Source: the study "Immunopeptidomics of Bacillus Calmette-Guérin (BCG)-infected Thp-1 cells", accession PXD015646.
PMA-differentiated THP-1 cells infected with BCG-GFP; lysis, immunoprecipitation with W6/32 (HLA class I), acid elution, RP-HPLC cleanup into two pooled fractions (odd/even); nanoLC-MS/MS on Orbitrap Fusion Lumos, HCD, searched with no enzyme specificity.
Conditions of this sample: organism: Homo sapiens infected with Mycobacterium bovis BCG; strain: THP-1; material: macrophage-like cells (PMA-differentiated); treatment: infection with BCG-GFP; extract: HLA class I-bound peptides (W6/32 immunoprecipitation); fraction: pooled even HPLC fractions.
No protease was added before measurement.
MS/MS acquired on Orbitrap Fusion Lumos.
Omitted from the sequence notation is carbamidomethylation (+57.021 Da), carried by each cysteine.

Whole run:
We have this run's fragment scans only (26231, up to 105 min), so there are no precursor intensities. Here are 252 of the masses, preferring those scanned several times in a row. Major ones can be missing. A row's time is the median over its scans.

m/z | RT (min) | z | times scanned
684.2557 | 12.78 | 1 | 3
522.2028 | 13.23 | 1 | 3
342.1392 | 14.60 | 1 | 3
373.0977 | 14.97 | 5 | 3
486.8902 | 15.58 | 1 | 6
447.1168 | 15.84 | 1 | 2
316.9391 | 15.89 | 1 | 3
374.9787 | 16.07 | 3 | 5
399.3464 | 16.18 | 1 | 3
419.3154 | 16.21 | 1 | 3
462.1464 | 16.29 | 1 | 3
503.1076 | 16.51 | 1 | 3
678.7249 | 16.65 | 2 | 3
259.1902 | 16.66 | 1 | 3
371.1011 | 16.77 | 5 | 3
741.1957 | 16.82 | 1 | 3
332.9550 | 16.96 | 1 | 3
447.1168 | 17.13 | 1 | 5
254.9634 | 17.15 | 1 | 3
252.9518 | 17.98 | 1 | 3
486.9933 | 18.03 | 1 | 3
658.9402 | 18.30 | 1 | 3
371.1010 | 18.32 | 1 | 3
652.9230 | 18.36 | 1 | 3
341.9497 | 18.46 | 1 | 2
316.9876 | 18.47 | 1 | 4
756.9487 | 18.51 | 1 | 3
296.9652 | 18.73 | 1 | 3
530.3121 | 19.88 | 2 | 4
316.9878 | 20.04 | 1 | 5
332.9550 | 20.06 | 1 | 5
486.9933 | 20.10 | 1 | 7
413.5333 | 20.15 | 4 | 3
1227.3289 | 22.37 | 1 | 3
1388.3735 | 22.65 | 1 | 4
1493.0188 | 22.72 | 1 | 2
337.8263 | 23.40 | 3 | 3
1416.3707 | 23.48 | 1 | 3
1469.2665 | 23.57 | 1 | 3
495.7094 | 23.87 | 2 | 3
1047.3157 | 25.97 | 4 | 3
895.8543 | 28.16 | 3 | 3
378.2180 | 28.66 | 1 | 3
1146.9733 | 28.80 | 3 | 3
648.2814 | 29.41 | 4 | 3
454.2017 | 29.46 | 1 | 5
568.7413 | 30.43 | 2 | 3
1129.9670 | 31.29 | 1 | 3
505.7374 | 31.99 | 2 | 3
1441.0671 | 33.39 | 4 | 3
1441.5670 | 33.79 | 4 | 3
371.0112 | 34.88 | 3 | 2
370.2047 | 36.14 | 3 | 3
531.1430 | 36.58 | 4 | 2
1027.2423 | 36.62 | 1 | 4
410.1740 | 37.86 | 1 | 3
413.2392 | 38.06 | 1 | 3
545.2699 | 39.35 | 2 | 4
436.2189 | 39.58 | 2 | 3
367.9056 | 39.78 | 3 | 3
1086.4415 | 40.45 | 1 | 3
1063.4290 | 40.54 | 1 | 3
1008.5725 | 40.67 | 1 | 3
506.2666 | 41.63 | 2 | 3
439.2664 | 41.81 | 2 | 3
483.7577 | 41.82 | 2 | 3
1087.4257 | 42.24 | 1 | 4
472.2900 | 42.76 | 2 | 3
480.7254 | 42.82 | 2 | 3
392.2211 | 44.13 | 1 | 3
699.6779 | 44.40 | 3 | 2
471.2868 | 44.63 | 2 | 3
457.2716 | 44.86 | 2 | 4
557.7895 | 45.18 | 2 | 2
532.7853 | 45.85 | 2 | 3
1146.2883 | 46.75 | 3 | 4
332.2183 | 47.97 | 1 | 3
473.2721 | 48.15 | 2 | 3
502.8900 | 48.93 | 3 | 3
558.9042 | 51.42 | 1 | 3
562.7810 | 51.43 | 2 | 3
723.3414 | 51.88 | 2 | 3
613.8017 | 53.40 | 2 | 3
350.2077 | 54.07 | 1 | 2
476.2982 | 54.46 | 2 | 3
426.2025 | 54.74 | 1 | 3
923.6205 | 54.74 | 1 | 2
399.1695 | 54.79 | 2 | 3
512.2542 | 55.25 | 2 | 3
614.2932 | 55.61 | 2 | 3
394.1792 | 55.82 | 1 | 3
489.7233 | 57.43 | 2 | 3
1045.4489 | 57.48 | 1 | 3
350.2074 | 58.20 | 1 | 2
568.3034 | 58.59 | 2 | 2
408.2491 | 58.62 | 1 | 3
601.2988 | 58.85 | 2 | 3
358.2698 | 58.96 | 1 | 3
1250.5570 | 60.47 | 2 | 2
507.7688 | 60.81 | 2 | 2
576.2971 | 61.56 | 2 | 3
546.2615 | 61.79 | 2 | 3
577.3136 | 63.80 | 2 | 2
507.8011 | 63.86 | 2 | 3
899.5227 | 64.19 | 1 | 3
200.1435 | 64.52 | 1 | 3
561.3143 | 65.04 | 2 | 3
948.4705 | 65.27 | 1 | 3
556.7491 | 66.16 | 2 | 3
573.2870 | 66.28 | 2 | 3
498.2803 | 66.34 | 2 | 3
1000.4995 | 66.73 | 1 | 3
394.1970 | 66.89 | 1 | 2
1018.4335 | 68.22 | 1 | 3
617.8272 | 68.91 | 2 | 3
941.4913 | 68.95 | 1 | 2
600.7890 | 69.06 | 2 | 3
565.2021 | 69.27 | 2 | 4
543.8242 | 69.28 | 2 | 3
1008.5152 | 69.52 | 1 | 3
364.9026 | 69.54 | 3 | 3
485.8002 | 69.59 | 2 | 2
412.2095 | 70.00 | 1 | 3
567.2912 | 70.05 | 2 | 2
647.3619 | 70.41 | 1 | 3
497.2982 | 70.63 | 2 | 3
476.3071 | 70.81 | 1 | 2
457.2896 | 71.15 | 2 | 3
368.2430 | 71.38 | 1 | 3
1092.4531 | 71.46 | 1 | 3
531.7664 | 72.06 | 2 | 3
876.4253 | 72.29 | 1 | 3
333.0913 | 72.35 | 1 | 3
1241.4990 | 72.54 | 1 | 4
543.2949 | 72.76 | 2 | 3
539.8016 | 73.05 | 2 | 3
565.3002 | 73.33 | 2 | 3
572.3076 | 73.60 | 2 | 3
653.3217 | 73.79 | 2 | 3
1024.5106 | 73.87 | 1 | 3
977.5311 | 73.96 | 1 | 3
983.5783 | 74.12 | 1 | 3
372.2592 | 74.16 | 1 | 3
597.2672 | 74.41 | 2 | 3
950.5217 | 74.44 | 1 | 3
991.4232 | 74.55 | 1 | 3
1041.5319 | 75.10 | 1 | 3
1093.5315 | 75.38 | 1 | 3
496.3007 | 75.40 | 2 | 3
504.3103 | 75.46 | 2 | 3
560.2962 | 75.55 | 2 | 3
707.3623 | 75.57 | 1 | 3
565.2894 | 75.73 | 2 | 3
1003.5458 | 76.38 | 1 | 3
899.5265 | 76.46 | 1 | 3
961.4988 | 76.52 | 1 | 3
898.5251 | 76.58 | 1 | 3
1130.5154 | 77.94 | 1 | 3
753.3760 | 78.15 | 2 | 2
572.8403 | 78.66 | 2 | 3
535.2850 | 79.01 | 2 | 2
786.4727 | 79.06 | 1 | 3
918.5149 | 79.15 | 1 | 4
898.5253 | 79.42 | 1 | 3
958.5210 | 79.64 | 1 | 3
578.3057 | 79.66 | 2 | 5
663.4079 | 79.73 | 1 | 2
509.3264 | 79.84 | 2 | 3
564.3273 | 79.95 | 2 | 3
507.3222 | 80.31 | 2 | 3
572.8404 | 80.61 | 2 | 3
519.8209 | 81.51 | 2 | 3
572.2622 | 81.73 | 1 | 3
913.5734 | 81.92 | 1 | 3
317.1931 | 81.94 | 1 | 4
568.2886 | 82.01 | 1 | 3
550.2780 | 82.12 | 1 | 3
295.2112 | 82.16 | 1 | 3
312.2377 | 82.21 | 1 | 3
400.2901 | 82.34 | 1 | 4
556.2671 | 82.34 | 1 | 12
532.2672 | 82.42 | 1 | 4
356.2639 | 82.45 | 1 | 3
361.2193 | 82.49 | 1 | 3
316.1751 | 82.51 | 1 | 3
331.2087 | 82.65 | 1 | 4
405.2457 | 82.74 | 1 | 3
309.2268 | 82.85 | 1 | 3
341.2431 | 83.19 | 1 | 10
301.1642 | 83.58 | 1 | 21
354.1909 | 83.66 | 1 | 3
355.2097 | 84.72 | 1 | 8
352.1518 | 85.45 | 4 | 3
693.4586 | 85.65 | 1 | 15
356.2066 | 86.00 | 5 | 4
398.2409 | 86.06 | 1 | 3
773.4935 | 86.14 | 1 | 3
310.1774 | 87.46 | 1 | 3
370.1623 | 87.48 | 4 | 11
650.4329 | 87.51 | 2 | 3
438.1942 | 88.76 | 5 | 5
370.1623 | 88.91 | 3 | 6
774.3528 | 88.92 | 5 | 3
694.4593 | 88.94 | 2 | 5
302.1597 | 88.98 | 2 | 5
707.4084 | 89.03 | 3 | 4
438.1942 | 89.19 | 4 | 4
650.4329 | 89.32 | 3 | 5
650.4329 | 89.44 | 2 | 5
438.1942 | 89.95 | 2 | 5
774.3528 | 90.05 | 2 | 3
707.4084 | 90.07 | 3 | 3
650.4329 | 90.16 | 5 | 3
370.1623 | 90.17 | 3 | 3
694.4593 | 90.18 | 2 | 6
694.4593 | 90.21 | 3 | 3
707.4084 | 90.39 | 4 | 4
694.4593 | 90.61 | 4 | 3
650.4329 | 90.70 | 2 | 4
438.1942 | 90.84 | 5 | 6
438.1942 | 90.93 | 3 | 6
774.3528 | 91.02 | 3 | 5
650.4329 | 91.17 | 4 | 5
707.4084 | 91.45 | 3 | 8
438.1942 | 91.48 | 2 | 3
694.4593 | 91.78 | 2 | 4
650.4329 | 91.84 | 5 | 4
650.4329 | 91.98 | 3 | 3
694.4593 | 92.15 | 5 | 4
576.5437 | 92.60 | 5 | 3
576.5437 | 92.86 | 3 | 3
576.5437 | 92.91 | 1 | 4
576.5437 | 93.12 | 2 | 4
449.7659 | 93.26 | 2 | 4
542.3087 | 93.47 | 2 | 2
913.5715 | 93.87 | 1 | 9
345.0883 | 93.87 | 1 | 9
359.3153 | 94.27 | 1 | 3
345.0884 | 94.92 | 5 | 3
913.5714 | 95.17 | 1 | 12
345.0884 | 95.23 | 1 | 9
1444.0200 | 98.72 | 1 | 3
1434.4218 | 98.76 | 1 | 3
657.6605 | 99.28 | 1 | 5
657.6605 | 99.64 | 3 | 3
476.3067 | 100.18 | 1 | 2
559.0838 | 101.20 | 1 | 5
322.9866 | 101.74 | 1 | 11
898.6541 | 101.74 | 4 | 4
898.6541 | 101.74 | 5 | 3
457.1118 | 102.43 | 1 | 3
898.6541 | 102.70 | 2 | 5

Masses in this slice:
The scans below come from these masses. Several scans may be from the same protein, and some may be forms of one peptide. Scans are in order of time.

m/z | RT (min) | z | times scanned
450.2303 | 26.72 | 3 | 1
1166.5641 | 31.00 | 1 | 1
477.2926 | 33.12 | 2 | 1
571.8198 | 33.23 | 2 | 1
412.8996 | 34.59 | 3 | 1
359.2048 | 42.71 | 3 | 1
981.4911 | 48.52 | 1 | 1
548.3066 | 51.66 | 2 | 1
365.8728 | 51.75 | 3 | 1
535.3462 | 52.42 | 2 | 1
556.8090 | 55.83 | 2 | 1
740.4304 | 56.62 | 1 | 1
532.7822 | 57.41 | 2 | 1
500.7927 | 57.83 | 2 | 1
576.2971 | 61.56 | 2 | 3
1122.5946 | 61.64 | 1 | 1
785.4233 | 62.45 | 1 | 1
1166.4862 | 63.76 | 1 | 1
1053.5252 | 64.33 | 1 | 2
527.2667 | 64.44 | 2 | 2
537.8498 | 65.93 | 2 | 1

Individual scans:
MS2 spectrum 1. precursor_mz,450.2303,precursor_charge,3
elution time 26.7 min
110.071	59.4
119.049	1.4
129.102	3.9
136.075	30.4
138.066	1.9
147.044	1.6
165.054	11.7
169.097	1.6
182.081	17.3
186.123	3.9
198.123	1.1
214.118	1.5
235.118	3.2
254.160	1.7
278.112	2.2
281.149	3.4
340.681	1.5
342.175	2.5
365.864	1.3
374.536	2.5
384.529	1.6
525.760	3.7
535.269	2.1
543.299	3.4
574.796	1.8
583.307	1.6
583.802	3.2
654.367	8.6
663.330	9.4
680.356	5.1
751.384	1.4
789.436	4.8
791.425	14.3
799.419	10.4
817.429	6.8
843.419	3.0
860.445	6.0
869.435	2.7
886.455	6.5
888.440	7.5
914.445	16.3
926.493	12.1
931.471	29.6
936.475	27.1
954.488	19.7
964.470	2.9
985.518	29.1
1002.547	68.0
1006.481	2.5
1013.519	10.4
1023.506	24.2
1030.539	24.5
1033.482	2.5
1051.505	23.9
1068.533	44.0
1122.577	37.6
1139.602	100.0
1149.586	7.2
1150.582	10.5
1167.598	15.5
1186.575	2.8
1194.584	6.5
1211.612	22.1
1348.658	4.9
Top hit: HPRTGNKYNVY - 99%
From: Bifunctional glutamate/proline--tRNA ligase (EPRS1, P07814, Homo sapiens)
Ions assigned:
mz,ion
110.071,immonium H
136.075,immonium Y
182.081,y(1)
235.118,b(2)
281.149,y(2)
525.760,b(9)-H2O 2+
654.367,int PRTGNK
663.330,b(6)
791.425,b(7)
926.493,a(8)
936.475,b(8)-H2O
954.488,b(8)
1051.505,b(9)-NH3
1068.533,b(9)
1139.602,a(10)
1149.586,b(10)-H2O
1150.582,b(10)-NH3
1167.598,b(10)
1194.584,y(10)-NH3
1211.612,y(10)

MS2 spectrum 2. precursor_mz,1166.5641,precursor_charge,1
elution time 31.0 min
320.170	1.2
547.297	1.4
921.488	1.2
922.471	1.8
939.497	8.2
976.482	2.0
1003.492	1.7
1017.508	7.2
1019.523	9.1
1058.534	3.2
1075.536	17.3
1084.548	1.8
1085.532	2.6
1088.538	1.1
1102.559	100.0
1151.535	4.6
Top hit: M[Oxidation]PRVQTQQY - 90%
From: Protein transport protein Sec31A (SEC31A, O94979, Homo sapiens)
Ions assigned:
mz,ion
921.488,b(8)-CH4SO
922.471,y(7)
1019.523,y(8)
1102.559,precursor-CH4SO

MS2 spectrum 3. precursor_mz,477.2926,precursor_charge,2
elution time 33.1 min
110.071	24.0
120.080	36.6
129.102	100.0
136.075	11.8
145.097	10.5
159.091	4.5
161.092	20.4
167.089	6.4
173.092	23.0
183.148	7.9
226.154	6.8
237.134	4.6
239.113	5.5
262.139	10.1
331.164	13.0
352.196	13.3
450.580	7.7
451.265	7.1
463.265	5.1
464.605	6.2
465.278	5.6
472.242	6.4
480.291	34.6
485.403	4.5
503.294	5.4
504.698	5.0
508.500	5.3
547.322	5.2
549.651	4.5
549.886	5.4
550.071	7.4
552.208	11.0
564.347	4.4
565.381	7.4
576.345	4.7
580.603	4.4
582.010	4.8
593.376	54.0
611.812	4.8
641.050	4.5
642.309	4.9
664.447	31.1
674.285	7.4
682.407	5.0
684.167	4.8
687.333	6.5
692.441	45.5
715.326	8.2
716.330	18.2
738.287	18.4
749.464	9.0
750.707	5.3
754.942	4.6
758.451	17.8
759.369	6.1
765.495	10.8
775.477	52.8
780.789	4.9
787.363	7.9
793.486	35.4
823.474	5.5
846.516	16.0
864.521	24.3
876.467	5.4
Top hit: KLTHLVTAA - 99%
From: Small ribosomal subunit protein bS18m (MRPS18C, Q9Y3D5, Homo sapiens)
Ions assigned:
mz,ion
110.071,immonium H
161.092,y(2)
262.139,y(3)
352.196,int LTH
451.265,int THLV
463.265,b(4)-NH3
465.278,int LTHL
480.291,b(4)
565.381,a(5)
576.345,b(5)-NH3
593.376,b(5)
664.447,a(6)
692.441,b(6)
765.495,a(7)
775.477,b(7)-H2O
793.486,b(7)
846.516,b(8)-H2O
864.521,b(8)

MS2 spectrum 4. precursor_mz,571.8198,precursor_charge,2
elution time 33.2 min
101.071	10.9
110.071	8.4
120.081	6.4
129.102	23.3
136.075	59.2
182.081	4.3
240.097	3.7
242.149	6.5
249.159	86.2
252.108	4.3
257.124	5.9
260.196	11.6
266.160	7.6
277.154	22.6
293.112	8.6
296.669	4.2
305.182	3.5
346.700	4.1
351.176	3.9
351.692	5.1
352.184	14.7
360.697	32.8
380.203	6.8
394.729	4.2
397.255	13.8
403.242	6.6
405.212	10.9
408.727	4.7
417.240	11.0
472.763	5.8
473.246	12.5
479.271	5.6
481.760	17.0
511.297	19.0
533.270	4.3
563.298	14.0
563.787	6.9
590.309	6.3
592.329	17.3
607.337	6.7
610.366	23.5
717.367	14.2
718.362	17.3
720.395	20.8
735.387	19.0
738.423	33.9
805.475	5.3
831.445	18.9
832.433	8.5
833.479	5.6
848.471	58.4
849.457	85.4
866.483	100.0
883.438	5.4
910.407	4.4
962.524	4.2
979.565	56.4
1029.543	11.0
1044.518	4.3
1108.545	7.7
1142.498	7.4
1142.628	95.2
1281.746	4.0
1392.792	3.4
Top hit: YLQQVNHKL - 99%
From: Sterol regulatory element-binding protein 2 (SREBF2, Q12772, Homo sapiens)
Ions assigned:
mz,ion
101.071,immonium Q
110.071,immonium H
136.075,immonium Y
242.149,int LQ
249.159,a(2)
252.108,int NH
257.124,int QQ
260.196,y(2)
266.160,int HK
277.154,b(2)
351.176,int VNH
380.203,int NHK
397.255,y(3)
405.212,b(3)
479.271,int VNHK
511.297,y(4)
533.270,b(4)
610.366,y(5)
738.423,y(6)
849.457,y(7)-NH3
866.483,y(7)
883.438,b(7)
979.565,y(8)
1142.628,precursor

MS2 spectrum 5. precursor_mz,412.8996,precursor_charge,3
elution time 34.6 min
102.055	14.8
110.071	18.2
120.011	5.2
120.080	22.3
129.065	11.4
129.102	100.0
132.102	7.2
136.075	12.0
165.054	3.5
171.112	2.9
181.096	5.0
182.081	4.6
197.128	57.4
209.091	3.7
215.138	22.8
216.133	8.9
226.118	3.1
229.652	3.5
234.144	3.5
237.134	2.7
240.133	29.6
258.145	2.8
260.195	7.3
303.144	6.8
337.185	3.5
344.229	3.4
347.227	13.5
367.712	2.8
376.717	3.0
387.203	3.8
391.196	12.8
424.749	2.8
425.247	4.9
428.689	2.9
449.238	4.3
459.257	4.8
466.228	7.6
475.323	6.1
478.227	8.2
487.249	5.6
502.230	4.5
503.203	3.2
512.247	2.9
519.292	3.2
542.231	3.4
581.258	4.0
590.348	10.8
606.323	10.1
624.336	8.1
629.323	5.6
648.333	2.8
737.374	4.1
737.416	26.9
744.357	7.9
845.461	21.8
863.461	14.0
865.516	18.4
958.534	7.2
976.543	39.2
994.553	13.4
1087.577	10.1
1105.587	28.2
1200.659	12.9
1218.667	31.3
Top hit: EIEKFDKSKL - 99%
From: Thymosin beta-4 (TMSB4X, P62328, Homo sapiens) (or a close relative)
Ions assigned:
mz,ion
102.055,a(1)
120.080,immonium F
132.102,y(1)
215.138,a(2)
229.652,y(4)-NH3 2+
260.195,y(2)
344.229,int KSK
347.227,y(3)
391.196,int KFD
424.749,y(7)-NH3 2+
459.257,int DKSK
475.323,y(4)
478.227,int FDKS
519.292,int KFDK
590.348,y(5)
629.323,b(5)-H2O
737.416,y(6)
744.357,b(6)-H2O
865.516,y(7)
976.543,y(8)-H2O
994.553,y(8)
1087.577,b(9)-H2O
1105.587,b(9)

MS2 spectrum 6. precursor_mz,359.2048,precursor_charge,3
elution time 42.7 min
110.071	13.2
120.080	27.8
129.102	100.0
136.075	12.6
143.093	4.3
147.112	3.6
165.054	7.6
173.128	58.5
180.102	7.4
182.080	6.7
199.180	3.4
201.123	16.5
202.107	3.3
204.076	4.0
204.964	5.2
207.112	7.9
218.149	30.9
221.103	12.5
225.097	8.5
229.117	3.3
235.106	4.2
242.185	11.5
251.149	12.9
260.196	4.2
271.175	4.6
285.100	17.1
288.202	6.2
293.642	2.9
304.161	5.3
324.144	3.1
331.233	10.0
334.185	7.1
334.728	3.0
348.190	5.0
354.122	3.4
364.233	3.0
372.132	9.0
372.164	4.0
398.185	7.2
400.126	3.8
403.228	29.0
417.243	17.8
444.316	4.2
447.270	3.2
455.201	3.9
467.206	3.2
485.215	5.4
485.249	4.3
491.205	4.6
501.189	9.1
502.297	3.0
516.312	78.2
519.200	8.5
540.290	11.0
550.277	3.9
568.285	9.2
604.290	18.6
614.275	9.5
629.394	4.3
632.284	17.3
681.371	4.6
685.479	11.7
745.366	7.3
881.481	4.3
Top hit: LM[Oxidation]HSFILKA - 98%
From: Dynein light chain roadblock-type 1 (DYNLRB1, Q9NP97, Homo sapiens)
Ions assigned:
mz,ion
110.071,immonium H
120.080,immonium F
201.123,y(2)-NH3
218.149,y(2)
331.233,y(3)
334.185,b(3)-CH4SO
348.190,int SFI
354.122,int M[Oxidation]HS-H2O
372.132,int M[Oxidation]HS
372.164,int HSF
398.185,b(3)
444.316,y(4)
467.206,b(4)-H2O
485.215,b(4)
485.249,int HSFI
519.200,int M[Oxidation]HSF
568.285,b(5)-CH4SO
604.290,a(5)
614.275,b(5)-H2O
632.284,b(5)
681.371,b(6)-CH4SO
745.366,b(6)

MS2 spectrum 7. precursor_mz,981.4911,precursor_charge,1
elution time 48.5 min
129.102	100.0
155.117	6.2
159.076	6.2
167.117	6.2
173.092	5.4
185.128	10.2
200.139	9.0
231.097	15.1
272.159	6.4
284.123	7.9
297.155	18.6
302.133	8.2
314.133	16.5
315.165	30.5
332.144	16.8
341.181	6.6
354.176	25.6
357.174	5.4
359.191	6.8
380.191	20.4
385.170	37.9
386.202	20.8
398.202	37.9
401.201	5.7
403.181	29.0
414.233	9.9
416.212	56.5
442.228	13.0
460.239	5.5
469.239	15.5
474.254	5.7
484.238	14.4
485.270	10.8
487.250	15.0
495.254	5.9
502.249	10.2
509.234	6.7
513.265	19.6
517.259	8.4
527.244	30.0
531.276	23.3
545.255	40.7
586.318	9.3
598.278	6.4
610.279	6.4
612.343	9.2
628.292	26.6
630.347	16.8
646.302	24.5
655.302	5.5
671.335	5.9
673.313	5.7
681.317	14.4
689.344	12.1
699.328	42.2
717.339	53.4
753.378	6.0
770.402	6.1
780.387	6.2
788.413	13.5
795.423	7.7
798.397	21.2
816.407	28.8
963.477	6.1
Top hit: DAKTETAVF - 99%
From: Serine/threonine-protein phosphatase 6 regulatory subunit 3 (PPP6R3, Q5H9R7, Homo sapiens)
Ions assigned:
mz,ion
159.076,a(2)
272.159,int TAV
284.123,int ETA-H2O
302.133,int ETA
314.133,int TET-H2O
315.165,b(3)
332.144,int TET
341.181,int KTE-H2O
359.191,int KTE
398.202,b(4)-H2O
401.201,int ETAV
403.181,int TETA
416.212,b(4)
460.239,int KTET
517.259,a(5)
527.244,b(5)-H2O
545.255,b(5)
628.292,b(6)-H2O
646.302,b(6)
689.344,a(7)
699.328,b(7)-H2O
717.339,b(7)
788.413,a(8)
795.423,y(7)
798.397,b(8)-H2O
816.407,b(8)
963.477,precursor-H2O

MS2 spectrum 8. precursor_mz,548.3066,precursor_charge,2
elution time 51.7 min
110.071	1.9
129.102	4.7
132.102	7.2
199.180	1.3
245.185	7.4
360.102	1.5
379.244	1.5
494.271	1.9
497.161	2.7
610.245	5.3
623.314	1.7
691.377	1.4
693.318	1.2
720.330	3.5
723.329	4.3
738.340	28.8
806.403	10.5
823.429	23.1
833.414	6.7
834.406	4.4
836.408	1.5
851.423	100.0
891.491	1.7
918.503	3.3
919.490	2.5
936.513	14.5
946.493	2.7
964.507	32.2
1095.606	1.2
Top hit: KLHDEDLLL - 99%
From: Bifunctional UDP-N-acetylglucosamine 2-epimerase/N-acetylmannosamine kinase (GNE, Q9Y223, Homo sapiens)
Ions assigned:
mz,ion
110.071,immonium H
132.102,y(1)
245.185,y(2)
360.102,int DED
379.244,b(3)
494.271,b(4)
497.161,int HDED
623.314,b(5)
720.330,b(6)-H2O
738.340,b(6)
823.429,a(7)
833.414,b(7)-H2O
836.408,y(7)-H2O
851.423,b(7)
936.513,a(8)
946.493,b(8)-H2O
964.507,b(8)
1095.606,precursor

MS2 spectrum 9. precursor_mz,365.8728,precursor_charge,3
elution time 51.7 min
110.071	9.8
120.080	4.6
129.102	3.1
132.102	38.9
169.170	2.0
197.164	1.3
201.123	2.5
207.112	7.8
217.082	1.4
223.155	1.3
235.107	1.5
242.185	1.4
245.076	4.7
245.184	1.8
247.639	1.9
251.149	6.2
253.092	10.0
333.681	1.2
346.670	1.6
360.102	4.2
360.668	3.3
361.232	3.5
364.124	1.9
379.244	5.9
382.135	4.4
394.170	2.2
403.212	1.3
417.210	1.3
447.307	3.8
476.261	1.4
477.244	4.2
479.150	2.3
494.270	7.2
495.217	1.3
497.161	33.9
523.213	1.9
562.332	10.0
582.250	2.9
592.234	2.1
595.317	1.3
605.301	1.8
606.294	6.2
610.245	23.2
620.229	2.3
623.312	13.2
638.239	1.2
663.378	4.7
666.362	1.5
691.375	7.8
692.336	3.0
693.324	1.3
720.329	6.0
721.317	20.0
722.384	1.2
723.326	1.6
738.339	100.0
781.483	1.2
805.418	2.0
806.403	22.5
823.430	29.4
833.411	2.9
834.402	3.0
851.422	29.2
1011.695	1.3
The same neutral mass as scan 8, in a different charge state and at about the same time. The peaks in common include that scan's b(3), b(4), b(5), b(6), b(7), y(1) and y(2).
Top hit: KLHDEDLLL - 99%
From: Bifunctional UDP-N-acetylglucosamine 2-epimerase/N-acetylmannosamine kinase (GNE, Q9Y223, Homo sapiens)
Ions assigned:
mz,ion
110.071,immonium H
132.102,y(1)
217.082,int DE-CO
223.155,int LH-CO
242.185,b(2)
245.076,int DE
245.184,y(2)
247.639,b(4) 2+
251.149,int LH
253.092,int HD
360.102,int DED
360.668,b(6)-H2O 2+
361.232,b(3)-H2O
364.124,int HDE-H2O
379.244,b(3)
382.135,int HDE
417.210,b(7)-H2O 2+
476.261,b(4)-H2O
477.244,b(4)-NH3
494.270,b(4)
495.217,int LHDE
497.161,int HDED
595.317,a(5)
605.301,b(5)-H2O
623.312,b(5)
720.329,b(6)-H2O
721.317,b(6)-NH3
738.339,b(6)
823.430,a(7)
833.411,b(7)-H2O
834.402,b(7)-NH3
851.422,b(7)

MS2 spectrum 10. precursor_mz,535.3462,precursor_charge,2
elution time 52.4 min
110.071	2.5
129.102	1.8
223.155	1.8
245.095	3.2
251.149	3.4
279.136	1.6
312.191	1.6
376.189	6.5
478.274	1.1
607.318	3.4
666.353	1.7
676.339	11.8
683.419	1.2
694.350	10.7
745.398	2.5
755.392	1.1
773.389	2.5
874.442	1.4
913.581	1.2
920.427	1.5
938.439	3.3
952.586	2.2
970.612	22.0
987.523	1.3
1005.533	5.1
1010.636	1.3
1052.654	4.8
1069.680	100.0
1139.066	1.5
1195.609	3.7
Top hit: RLLSVNIRV - 90%
From: Bifunctional glutamate/proline--tRNA ligase (EPRS1, P07814, Homo sapiens)
Ions assigned:
mz,ion
683.419,b(6)
913.581,y(8)
952.586,b(8)
1069.680,precursor
Probable second peptide in the scan: HLLNESPM[Oxidation]L (2+, m/z 535.27): b(2) 251.149, y(2) 279.136, y(3) 376.189, b(4) 478.274, b(5) 607.318, b(6) 694.350, b(8) 938.439

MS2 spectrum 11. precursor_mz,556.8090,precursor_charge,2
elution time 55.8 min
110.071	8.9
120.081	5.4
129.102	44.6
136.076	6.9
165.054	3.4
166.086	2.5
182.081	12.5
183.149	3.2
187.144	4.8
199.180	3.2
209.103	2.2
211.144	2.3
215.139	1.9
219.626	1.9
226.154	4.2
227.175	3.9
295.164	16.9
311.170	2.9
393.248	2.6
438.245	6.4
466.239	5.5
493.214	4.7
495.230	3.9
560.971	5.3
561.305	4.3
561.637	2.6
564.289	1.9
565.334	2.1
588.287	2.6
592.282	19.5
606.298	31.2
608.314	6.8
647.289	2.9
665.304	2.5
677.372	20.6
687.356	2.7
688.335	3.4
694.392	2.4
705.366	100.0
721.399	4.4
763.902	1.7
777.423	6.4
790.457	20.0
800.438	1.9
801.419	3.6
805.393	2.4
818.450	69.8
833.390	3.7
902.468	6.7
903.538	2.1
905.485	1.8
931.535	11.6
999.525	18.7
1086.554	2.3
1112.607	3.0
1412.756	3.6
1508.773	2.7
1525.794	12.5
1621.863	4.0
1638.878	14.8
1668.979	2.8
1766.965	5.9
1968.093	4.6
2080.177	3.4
Top hit: LPNGSHVILY - 99%
From: Acyloxyacyl hydrolase (AOAH, P28039, Homo sapiens)
Ions assigned:
mz,ion
110.071,immonium H
136.076,immonium Y
182.081,y(1)
183.149,a(2)
199.180,int IL-CO
211.144,b(2)
227.175,int IL
295.164,y(2)
493.214,int PNGSH
588.287,b(6)-H2O
592.282,int PNGSHV
606.298,b(6)
677.372,a(7)
687.356,b(7)-H2O
688.335,b(7)-NH3
705.366,b(7)
790.457,a(8)
800.438,b(8)-H2O
801.419,b(8)-NH3
818.450,b(8)
902.468,y(8)
903.538,a(9)
931.535,b(9)
999.525,y(9)
1112.607,precursor

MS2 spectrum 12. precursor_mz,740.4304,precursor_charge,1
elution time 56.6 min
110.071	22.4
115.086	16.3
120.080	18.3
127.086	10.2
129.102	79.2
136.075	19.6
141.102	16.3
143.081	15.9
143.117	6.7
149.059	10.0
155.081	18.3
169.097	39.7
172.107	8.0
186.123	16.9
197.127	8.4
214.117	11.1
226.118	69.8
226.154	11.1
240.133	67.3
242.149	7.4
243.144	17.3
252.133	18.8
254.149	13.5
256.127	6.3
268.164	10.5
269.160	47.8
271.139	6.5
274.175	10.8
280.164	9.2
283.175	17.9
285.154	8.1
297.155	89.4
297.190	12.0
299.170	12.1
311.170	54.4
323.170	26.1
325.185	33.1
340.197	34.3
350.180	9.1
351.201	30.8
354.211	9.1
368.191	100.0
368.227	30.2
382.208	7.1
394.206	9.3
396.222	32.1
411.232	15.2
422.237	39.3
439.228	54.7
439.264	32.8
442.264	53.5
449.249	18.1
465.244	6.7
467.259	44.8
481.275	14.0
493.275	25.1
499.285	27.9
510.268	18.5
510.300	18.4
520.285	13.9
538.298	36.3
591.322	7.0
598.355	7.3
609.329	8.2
Top hit: AAVGPAAAL - 95%
From: Forkhead box protein D1 (FOXD1, Q16676, Homo sapiens)
Ions assigned:
mz,ion
115.086,a(2)
143.081,b(2)
242.149,b(3)
274.175,y(3)
299.170,b(4)
368.227,a(5)
396.222,b(5)
439.264,a(6)
442.264,y(5)
449.249,b(6)-H2O
467.259,b(6)
499.285,y(6)
510.300,a(7)
520.285,b(7)-H2O
538.298,b(7)
591.322,b(8)-H2O
598.355,y(7)
609.329,b(8)

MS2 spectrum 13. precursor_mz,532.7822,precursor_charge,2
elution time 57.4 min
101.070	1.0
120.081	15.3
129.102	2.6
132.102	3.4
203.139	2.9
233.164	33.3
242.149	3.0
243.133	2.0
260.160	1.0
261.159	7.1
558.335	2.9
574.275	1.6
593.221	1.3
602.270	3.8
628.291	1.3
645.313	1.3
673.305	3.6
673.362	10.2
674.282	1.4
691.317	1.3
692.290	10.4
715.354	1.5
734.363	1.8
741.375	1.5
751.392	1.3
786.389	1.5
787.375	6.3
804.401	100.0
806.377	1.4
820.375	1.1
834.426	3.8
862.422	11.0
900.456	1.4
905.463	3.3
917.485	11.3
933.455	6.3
Top hit: FIMDRAQAL - 99%
From: Transportin-2 (TNPO2, O14787, Homo sapiens)
Ions assigned:
mz,ion
101.070,immonium Q
120.081,immonium F
132.102,y(1)
203.139,y(2)
233.164,a(2)
261.159,b(2)
558.335,y(5)
645.313,b(5)-H2O
673.362,y(6)
734.363,b(6)
786.389,y(7)-H2O
787.375,y(7)-NH3
804.401,y(7)
834.426,a(7)
862.422,b(7)
900.456,y(8)-NH3
905.463,a(8)
917.485,y(8)
933.455,b(8)

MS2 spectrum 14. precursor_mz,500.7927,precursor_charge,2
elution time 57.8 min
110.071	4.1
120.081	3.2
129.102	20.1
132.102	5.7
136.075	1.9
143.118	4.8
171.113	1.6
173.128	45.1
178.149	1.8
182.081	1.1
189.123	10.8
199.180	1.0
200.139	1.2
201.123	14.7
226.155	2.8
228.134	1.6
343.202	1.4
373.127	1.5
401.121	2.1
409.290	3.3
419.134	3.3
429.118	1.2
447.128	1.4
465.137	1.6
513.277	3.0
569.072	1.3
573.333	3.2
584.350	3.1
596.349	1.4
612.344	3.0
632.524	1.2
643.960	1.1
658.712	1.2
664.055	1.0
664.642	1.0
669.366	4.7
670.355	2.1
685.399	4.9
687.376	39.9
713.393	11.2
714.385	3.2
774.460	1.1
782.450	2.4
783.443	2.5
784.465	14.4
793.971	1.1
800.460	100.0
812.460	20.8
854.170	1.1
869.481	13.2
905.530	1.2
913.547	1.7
Top hit: SLNLRDLGL - 65%; else SLLNRDLGL - 30%
From: ATP-dependent zinc metalloprotease YME1L1 (YME1L1, Q96TA2, Homo sapiens), if the peptide is right
Ions assigned under the best match:
mz,ion
132.102,y(1)
171.113,y(2)-H2O
173.128,a(2)
189.123,y(2)
200.139,int LN-CO
201.123,b(2)
228.134,int LN
573.333,y(5)
584.350,b(5)
782.450,y(7)-H2O
784.465,a(7)
800.460,y(7)
812.460,b(7)
869.481,b(8)
913.547,y(8)

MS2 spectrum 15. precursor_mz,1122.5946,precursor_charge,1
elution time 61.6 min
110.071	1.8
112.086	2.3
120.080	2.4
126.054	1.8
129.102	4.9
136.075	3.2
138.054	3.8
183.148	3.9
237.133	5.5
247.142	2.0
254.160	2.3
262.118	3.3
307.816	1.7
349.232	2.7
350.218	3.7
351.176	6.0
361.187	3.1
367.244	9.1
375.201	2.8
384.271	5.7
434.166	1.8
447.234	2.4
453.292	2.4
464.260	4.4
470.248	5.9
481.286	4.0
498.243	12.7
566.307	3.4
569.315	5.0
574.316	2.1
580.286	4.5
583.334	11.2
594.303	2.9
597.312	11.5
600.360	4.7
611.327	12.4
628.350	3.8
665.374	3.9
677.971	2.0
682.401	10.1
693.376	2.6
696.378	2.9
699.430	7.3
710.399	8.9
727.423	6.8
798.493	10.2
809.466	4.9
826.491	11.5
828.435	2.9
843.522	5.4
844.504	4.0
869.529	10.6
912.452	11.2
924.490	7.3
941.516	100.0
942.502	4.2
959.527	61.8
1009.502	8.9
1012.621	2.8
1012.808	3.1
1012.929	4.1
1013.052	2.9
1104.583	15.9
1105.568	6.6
Top hit: LPRNFVVDY - 99%
From: C-C motif chemokine 4 (CCL4, P13236, Homo sapiens) (or a close relative)
Ions assigned:
mz,ion
112.086,immonium R-NH3
120.080,immonium F
136.075,immonium Y
183.148,a(2)
247.142,int FV
254.160,int PR
262.118,int NF
361.187,int NFV
367.244,b(3)
453.292,a(4)
464.260,b(4)-NH3
481.286,b(4)
600.360,a(5)
611.327,b(5)-NH3
628.350,b(5)
699.430,a(6)
710.399,b(6)-NH3
727.423,b(6)
798.493,a(7)
809.466,b(7)-NH3
826.491,b(7)
912.452,y(7)
924.490,b(8)-NH3
941.516,b(8)
1009.502,y(8)
1104.583,precursor-H2O
1105.568,precursor-NH3

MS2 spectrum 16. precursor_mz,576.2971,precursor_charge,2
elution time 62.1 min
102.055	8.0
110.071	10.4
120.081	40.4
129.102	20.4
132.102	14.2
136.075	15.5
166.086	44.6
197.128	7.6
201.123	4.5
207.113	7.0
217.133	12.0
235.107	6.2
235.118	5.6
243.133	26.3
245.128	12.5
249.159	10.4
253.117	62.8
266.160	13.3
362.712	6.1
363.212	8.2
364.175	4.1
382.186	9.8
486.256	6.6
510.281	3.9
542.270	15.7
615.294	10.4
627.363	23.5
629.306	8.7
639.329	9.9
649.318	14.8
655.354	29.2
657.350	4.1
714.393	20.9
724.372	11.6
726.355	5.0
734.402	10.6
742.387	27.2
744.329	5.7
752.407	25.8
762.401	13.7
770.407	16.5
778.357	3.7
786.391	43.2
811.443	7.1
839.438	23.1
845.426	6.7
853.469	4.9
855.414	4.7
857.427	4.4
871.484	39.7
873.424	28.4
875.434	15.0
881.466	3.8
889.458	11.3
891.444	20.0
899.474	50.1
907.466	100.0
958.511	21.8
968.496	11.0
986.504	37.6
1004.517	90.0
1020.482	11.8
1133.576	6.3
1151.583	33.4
Top hit: FPHKFEISF - 99%
From: Sodium/hydrogen exchanger 8 (SLC9A8, Q9Y2E8, Homo sapiens)
Ions assigned:
mz,ion
102.055,immonium E
110.071,immonium H
120.081,immonium F
166.086,y(1)
201.123,int IS
217.133,a(2)
235.107,y(2)-H2O
235.118,int PH
243.133,int EI
245.128,b(2)
253.117,y(2)
266.160,int HK
363.212,int PHK
364.175,b(3)-H2O
382.186,b(3)
510.281,b(4)
542.270,int HKFE
657.350,b(5)
752.407,int PHKFEI
770.407,y(6)
786.391,b(6)
871.484,a(7)
881.466,b(7)-H2O
889.458,y(7)-H2O
899.474,b(7)
907.466,y(7)
958.511,a(8)
968.496,b(8)-H2O
986.504,b(8)
1004.517,y(8)
1151.583,precursor

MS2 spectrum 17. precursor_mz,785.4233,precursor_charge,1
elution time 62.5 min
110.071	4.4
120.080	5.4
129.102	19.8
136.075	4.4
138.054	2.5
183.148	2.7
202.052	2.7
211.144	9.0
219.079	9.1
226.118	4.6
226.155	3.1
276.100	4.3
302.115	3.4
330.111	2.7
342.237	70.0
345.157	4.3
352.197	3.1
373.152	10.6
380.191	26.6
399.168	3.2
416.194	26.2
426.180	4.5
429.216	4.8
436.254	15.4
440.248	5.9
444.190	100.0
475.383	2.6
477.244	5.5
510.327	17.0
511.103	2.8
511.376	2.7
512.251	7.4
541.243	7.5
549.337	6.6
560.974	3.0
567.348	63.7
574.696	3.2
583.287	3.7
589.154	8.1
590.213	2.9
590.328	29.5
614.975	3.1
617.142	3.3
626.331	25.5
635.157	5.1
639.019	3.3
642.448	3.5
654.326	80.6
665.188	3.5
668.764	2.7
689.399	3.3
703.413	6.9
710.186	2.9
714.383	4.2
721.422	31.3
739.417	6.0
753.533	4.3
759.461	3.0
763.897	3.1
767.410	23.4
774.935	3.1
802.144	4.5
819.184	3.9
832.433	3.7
Top hit: AM[Oxidation]GPAPLI - 99%
From: DNA-binding protein SATB1 (SATB1, Q01826, Homo sapiens)
Ions assigned:
mz,ion
183.148,int PL-CO
211.144,int PL
219.079,b(2)
226.118,int GPA
276.100,b(3)
302.115,int M[Oxidation]GP
342.237,y(3)
345.157,a(4)
373.152,b(4)
380.191,b(5)-CH4SO
416.194,a(5)
426.180,b(5)-H2O
444.190,b(5)
477.244,b(6)-CH4SO
510.327,y(5)
541.243,b(6)
567.348,y(6)
590.328,b(7)-CH4SO
626.331,a(7)
654.326,b(7)
714.383,y(7)
721.422,precursor-CH4SO
767.410,precursor-H2O

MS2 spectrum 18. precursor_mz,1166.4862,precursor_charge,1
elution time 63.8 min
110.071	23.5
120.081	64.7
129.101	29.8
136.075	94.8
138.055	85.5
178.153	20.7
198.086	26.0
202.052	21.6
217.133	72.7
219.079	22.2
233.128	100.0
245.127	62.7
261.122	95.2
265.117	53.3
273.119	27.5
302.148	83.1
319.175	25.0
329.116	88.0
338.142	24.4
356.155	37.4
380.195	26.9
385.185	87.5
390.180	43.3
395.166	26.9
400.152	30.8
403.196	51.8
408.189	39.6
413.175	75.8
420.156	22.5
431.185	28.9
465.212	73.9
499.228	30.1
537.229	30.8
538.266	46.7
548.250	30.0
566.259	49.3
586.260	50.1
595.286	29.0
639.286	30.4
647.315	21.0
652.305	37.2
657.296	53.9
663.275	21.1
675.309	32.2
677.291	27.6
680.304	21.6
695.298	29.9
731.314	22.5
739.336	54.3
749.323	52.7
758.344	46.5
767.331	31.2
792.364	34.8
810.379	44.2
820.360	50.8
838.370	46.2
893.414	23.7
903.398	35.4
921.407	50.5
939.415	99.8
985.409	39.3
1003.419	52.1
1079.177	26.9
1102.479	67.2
Top hit: YPFGTGGSAM[Oxidation]Y - 99%
From: Protein transport protein Sec31A (SEC31A, O94979, Homo sapiens)
Ions assigned:
mz,ion
120.081,immonium F
136.075,immonium Y
233.128,a(2)
261.122,b(2)
265.117,y(2)-CH4SO
273.119,int GTGG
302.148,int PFG
329.116,y(2)
380.195,a(3)
400.152,y(3)
403.196,int PFGT
408.189,b(3)
465.212,b(4)
537.229,y(6)-CH4SO
538.266,a(5)
548.250,b(5)-H2O
566.259,b(5)
652.305,a(7)
680.304,b(7)
695.298,y(8)-CH4SO
739.336,a(8)
749.323,b(8)-H2O
767.331,b(8)
810.379,a(9)
820.360,b(9)-H2O
838.370,b(9)
921.407,b(10)-CH4SO
939.415,y(10)-CH4SO
985.409,b(10)
1003.419,y(10)
1102.479,precursor-CH4SO

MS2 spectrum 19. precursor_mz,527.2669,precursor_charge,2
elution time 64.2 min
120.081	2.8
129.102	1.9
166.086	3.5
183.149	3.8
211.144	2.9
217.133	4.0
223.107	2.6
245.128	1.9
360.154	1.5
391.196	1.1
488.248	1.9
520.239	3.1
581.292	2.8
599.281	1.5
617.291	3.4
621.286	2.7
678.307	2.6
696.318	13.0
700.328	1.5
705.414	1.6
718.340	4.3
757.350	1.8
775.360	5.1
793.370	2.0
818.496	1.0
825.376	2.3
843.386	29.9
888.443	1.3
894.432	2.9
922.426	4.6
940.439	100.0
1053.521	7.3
Top hit: LPFDKETGF - 99%
From: SRA stem-loop-interacting RNA-binding protein, mitochondrial (SLIRP, Q9GZT3, Homo sapiens)
Ions assigned:
mz,ion
120.081,immonium F
166.086,y(1)
183.149,a(2)
211.144,b(2)
217.133,int PF-CO
223.107,y(2)
245.128,int PF
360.154,int PFD
391.196,int FDK
488.248,int PFDK
520.239,int FDKE
581.292,y(5)
617.291,int PFDKE
678.307,y(6)-H2O
696.318,y(6)
718.340,int PFDKET
825.376,y(7)-H2O
843.386,y(7)
888.443,b(8)
922.426,y(8)-H2O
940.439,y(8)
1053.521,precursor

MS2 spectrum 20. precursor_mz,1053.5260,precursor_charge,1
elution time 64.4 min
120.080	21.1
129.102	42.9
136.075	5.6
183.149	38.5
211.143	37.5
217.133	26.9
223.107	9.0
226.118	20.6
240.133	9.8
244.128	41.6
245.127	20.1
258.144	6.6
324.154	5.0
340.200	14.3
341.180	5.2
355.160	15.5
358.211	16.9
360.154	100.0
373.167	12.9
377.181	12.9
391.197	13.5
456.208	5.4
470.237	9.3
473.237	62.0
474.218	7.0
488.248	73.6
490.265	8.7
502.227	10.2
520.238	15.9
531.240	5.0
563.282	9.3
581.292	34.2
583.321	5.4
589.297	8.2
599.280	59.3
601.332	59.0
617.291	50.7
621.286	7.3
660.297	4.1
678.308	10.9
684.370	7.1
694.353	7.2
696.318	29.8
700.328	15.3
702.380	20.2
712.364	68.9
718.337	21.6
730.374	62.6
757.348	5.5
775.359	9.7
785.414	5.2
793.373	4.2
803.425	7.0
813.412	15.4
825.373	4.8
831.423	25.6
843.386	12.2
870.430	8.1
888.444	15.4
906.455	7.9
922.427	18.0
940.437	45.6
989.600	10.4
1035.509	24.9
The same neutral mass as scan 19, at another charge and at about the same time. Recurring here: that scan's b(2), b(8), y(2), y(5), y(6), y(7) and y(8).
Top hit: LPFDKETGF - 99%
From: SRA stem-loop-interacting RNA-binding protein, mitochondrial (SLIRP, Q9GZT3, Homo sapiens)
Ions assigned:
mz,ion
120.080,immonium F
183.149,a(2)
211.143,b(2)
217.133,int PF-CO
223.107,y(2)
240.133,int KE-H2O
244.128,int DK
245.127,int PF
258.144,int KE
324.154,y(3)
358.211,b(3)
360.154,int PFD
391.197,int FDK
473.237,b(4)
474.218,int DKET
488.248,int PFDK
520.238,int FDKE
563.282,y(5)-H2O
581.292,y(5)
583.321,b(5)-H2O
601.332,b(5)
617.291,int PFDKE
678.308,y(6)-H2O
696.318,y(6)
702.380,a(6)
712.364,b(6)-H2O
718.337,int PFDKET
730.374,b(6)
803.425,a(7)
813.412,b(7)-H2O
825.373,y(7)-H2O
831.423,b(7)
843.386,y(7)
870.430,b(8)-H2O
888.444,b(8)
922.427,y(8)-H2O
940.437,y(8)
1035.509,precursor-H2O

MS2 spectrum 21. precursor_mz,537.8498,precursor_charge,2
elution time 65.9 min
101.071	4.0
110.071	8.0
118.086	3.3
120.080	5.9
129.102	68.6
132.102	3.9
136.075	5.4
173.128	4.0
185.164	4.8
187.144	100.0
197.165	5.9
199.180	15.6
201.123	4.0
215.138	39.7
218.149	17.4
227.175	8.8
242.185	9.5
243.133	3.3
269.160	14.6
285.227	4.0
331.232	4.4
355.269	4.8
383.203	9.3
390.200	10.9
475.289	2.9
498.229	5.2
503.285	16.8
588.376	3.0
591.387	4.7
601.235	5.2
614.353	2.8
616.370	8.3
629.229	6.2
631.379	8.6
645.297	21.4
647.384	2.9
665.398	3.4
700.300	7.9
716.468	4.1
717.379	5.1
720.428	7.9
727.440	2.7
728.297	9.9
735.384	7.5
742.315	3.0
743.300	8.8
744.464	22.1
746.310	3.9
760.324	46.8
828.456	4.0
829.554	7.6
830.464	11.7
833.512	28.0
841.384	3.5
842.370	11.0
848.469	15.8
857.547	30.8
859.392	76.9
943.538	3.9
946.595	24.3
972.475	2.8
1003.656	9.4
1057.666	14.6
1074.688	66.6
Top hit: KLIEFLLKA - 99%
From: Serine/threonine-protein phosphatase 6 regulatory subunit 3 (PPP6R3, Q5H9R7, Homo sapiens)
Ions assigned:
mz,ion
120.080,immonium F
201.123,y(2)-NH3
218.149,y(2)
242.185,b(2)
331.232,y(3)
355.269,b(3)
591.387,y(5)
614.353,b(5)-NH3
631.379,b(5)
716.468,a(6)
720.428,y(6)
727.440,b(6)-NH3
744.464,b(6)
829.554,a(7)
833.512,y(7)
857.547,b(7)
946.595,y(8)
1074.688,precursor
Probable second peptide in the scan: TLVDFDNHL (2+, m/z 537.27): y(1) 132.102, b(2) 215.138, y(2) 269.160, y(3) 383.203, y(4) 498.229, y(5) 645.297, y(6) 760.324, y(7) 859.392, y(8) 972.475

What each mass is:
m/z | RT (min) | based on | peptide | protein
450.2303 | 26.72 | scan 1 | HPRTGNKYNVY | EPRS1
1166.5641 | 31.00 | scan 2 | M[Oxidation]PRVQTQQY | SEC31A
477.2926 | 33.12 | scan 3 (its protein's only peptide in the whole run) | KLTHLVTAA | MRPS18C (rests on one peptide)
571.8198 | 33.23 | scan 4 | YLQQVNHKL | SREBF2
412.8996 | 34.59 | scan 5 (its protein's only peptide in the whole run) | EIEKFDKSKL | TMSB4X (or a close relative) (rests on one peptide)
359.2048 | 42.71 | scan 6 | LM[Oxidation]HSFILKA | DYNLRB1
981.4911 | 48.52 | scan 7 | DAKTETAVF | PPP6R3
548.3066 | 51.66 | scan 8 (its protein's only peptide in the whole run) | KLHDEDLLL | GNE (rests on one peptide)
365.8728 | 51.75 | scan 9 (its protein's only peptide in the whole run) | KLHDEDLLL | GNE (rests on one peptide)
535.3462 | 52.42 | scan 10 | RLLSVNIRV | EPRS1
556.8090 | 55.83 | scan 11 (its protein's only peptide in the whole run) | LPNGSHVILY | AOAH (rests on one peptide)
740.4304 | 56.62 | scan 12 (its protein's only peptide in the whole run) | AAVGPAAAL | FOXD1 (rests on one peptide)
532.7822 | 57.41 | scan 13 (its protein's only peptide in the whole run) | FIMDRAQAL | TNPO2 (rests on one peptide)
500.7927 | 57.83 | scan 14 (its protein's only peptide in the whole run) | SLNLRDLGL (uncertain) | YME1L1, if the peptide is right (rests on one peptide)
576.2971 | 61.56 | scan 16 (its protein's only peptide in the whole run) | FPHKFEISF | SLC9A8 (rests on one peptide)
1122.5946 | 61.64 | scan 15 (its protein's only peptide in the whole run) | LPRNFVVDY | CCL4 (or a close relative) (rests on one peptide)
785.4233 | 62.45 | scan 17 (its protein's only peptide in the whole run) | AM[Oxidation]GPAPLI | SATB1 (rests on one peptide)
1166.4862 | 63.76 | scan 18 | YPFGTGGSAM[Oxidation]Y | SEC31A
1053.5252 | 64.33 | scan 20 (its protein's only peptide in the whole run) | LPFDKETGF | SLIRP (rests on one peptide)
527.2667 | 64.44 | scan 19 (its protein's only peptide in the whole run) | LPFDKETGF | SLIRP (rests on one peptide)
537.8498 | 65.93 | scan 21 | KLIEFLLKA | PPP6R3

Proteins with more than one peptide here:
- Scans 1 and 10: 2 peptides of Bifunctional glutamate/proline--tRNA ligase (EPRS1, P07814, Homo sapiens). These scans cover residues 364-374 and 1333-1341 of its 1512 residues.
- Scans 2 and 18: 2 peptides of Protein transport protein Sec31A (SEC31A, O94979, Homo sapiens). These scans cover residues 823-831 and 883-893 of its 1220 residues.
- Scans 7 and 21: 2 peptides of Serine/threonine-protein phosphatase 6 regulatory subunit 3 (PPP6R3, Q5H9R7, Homo sapiens). These scans cover residues 43-51 and 807-815 of its 873 residues.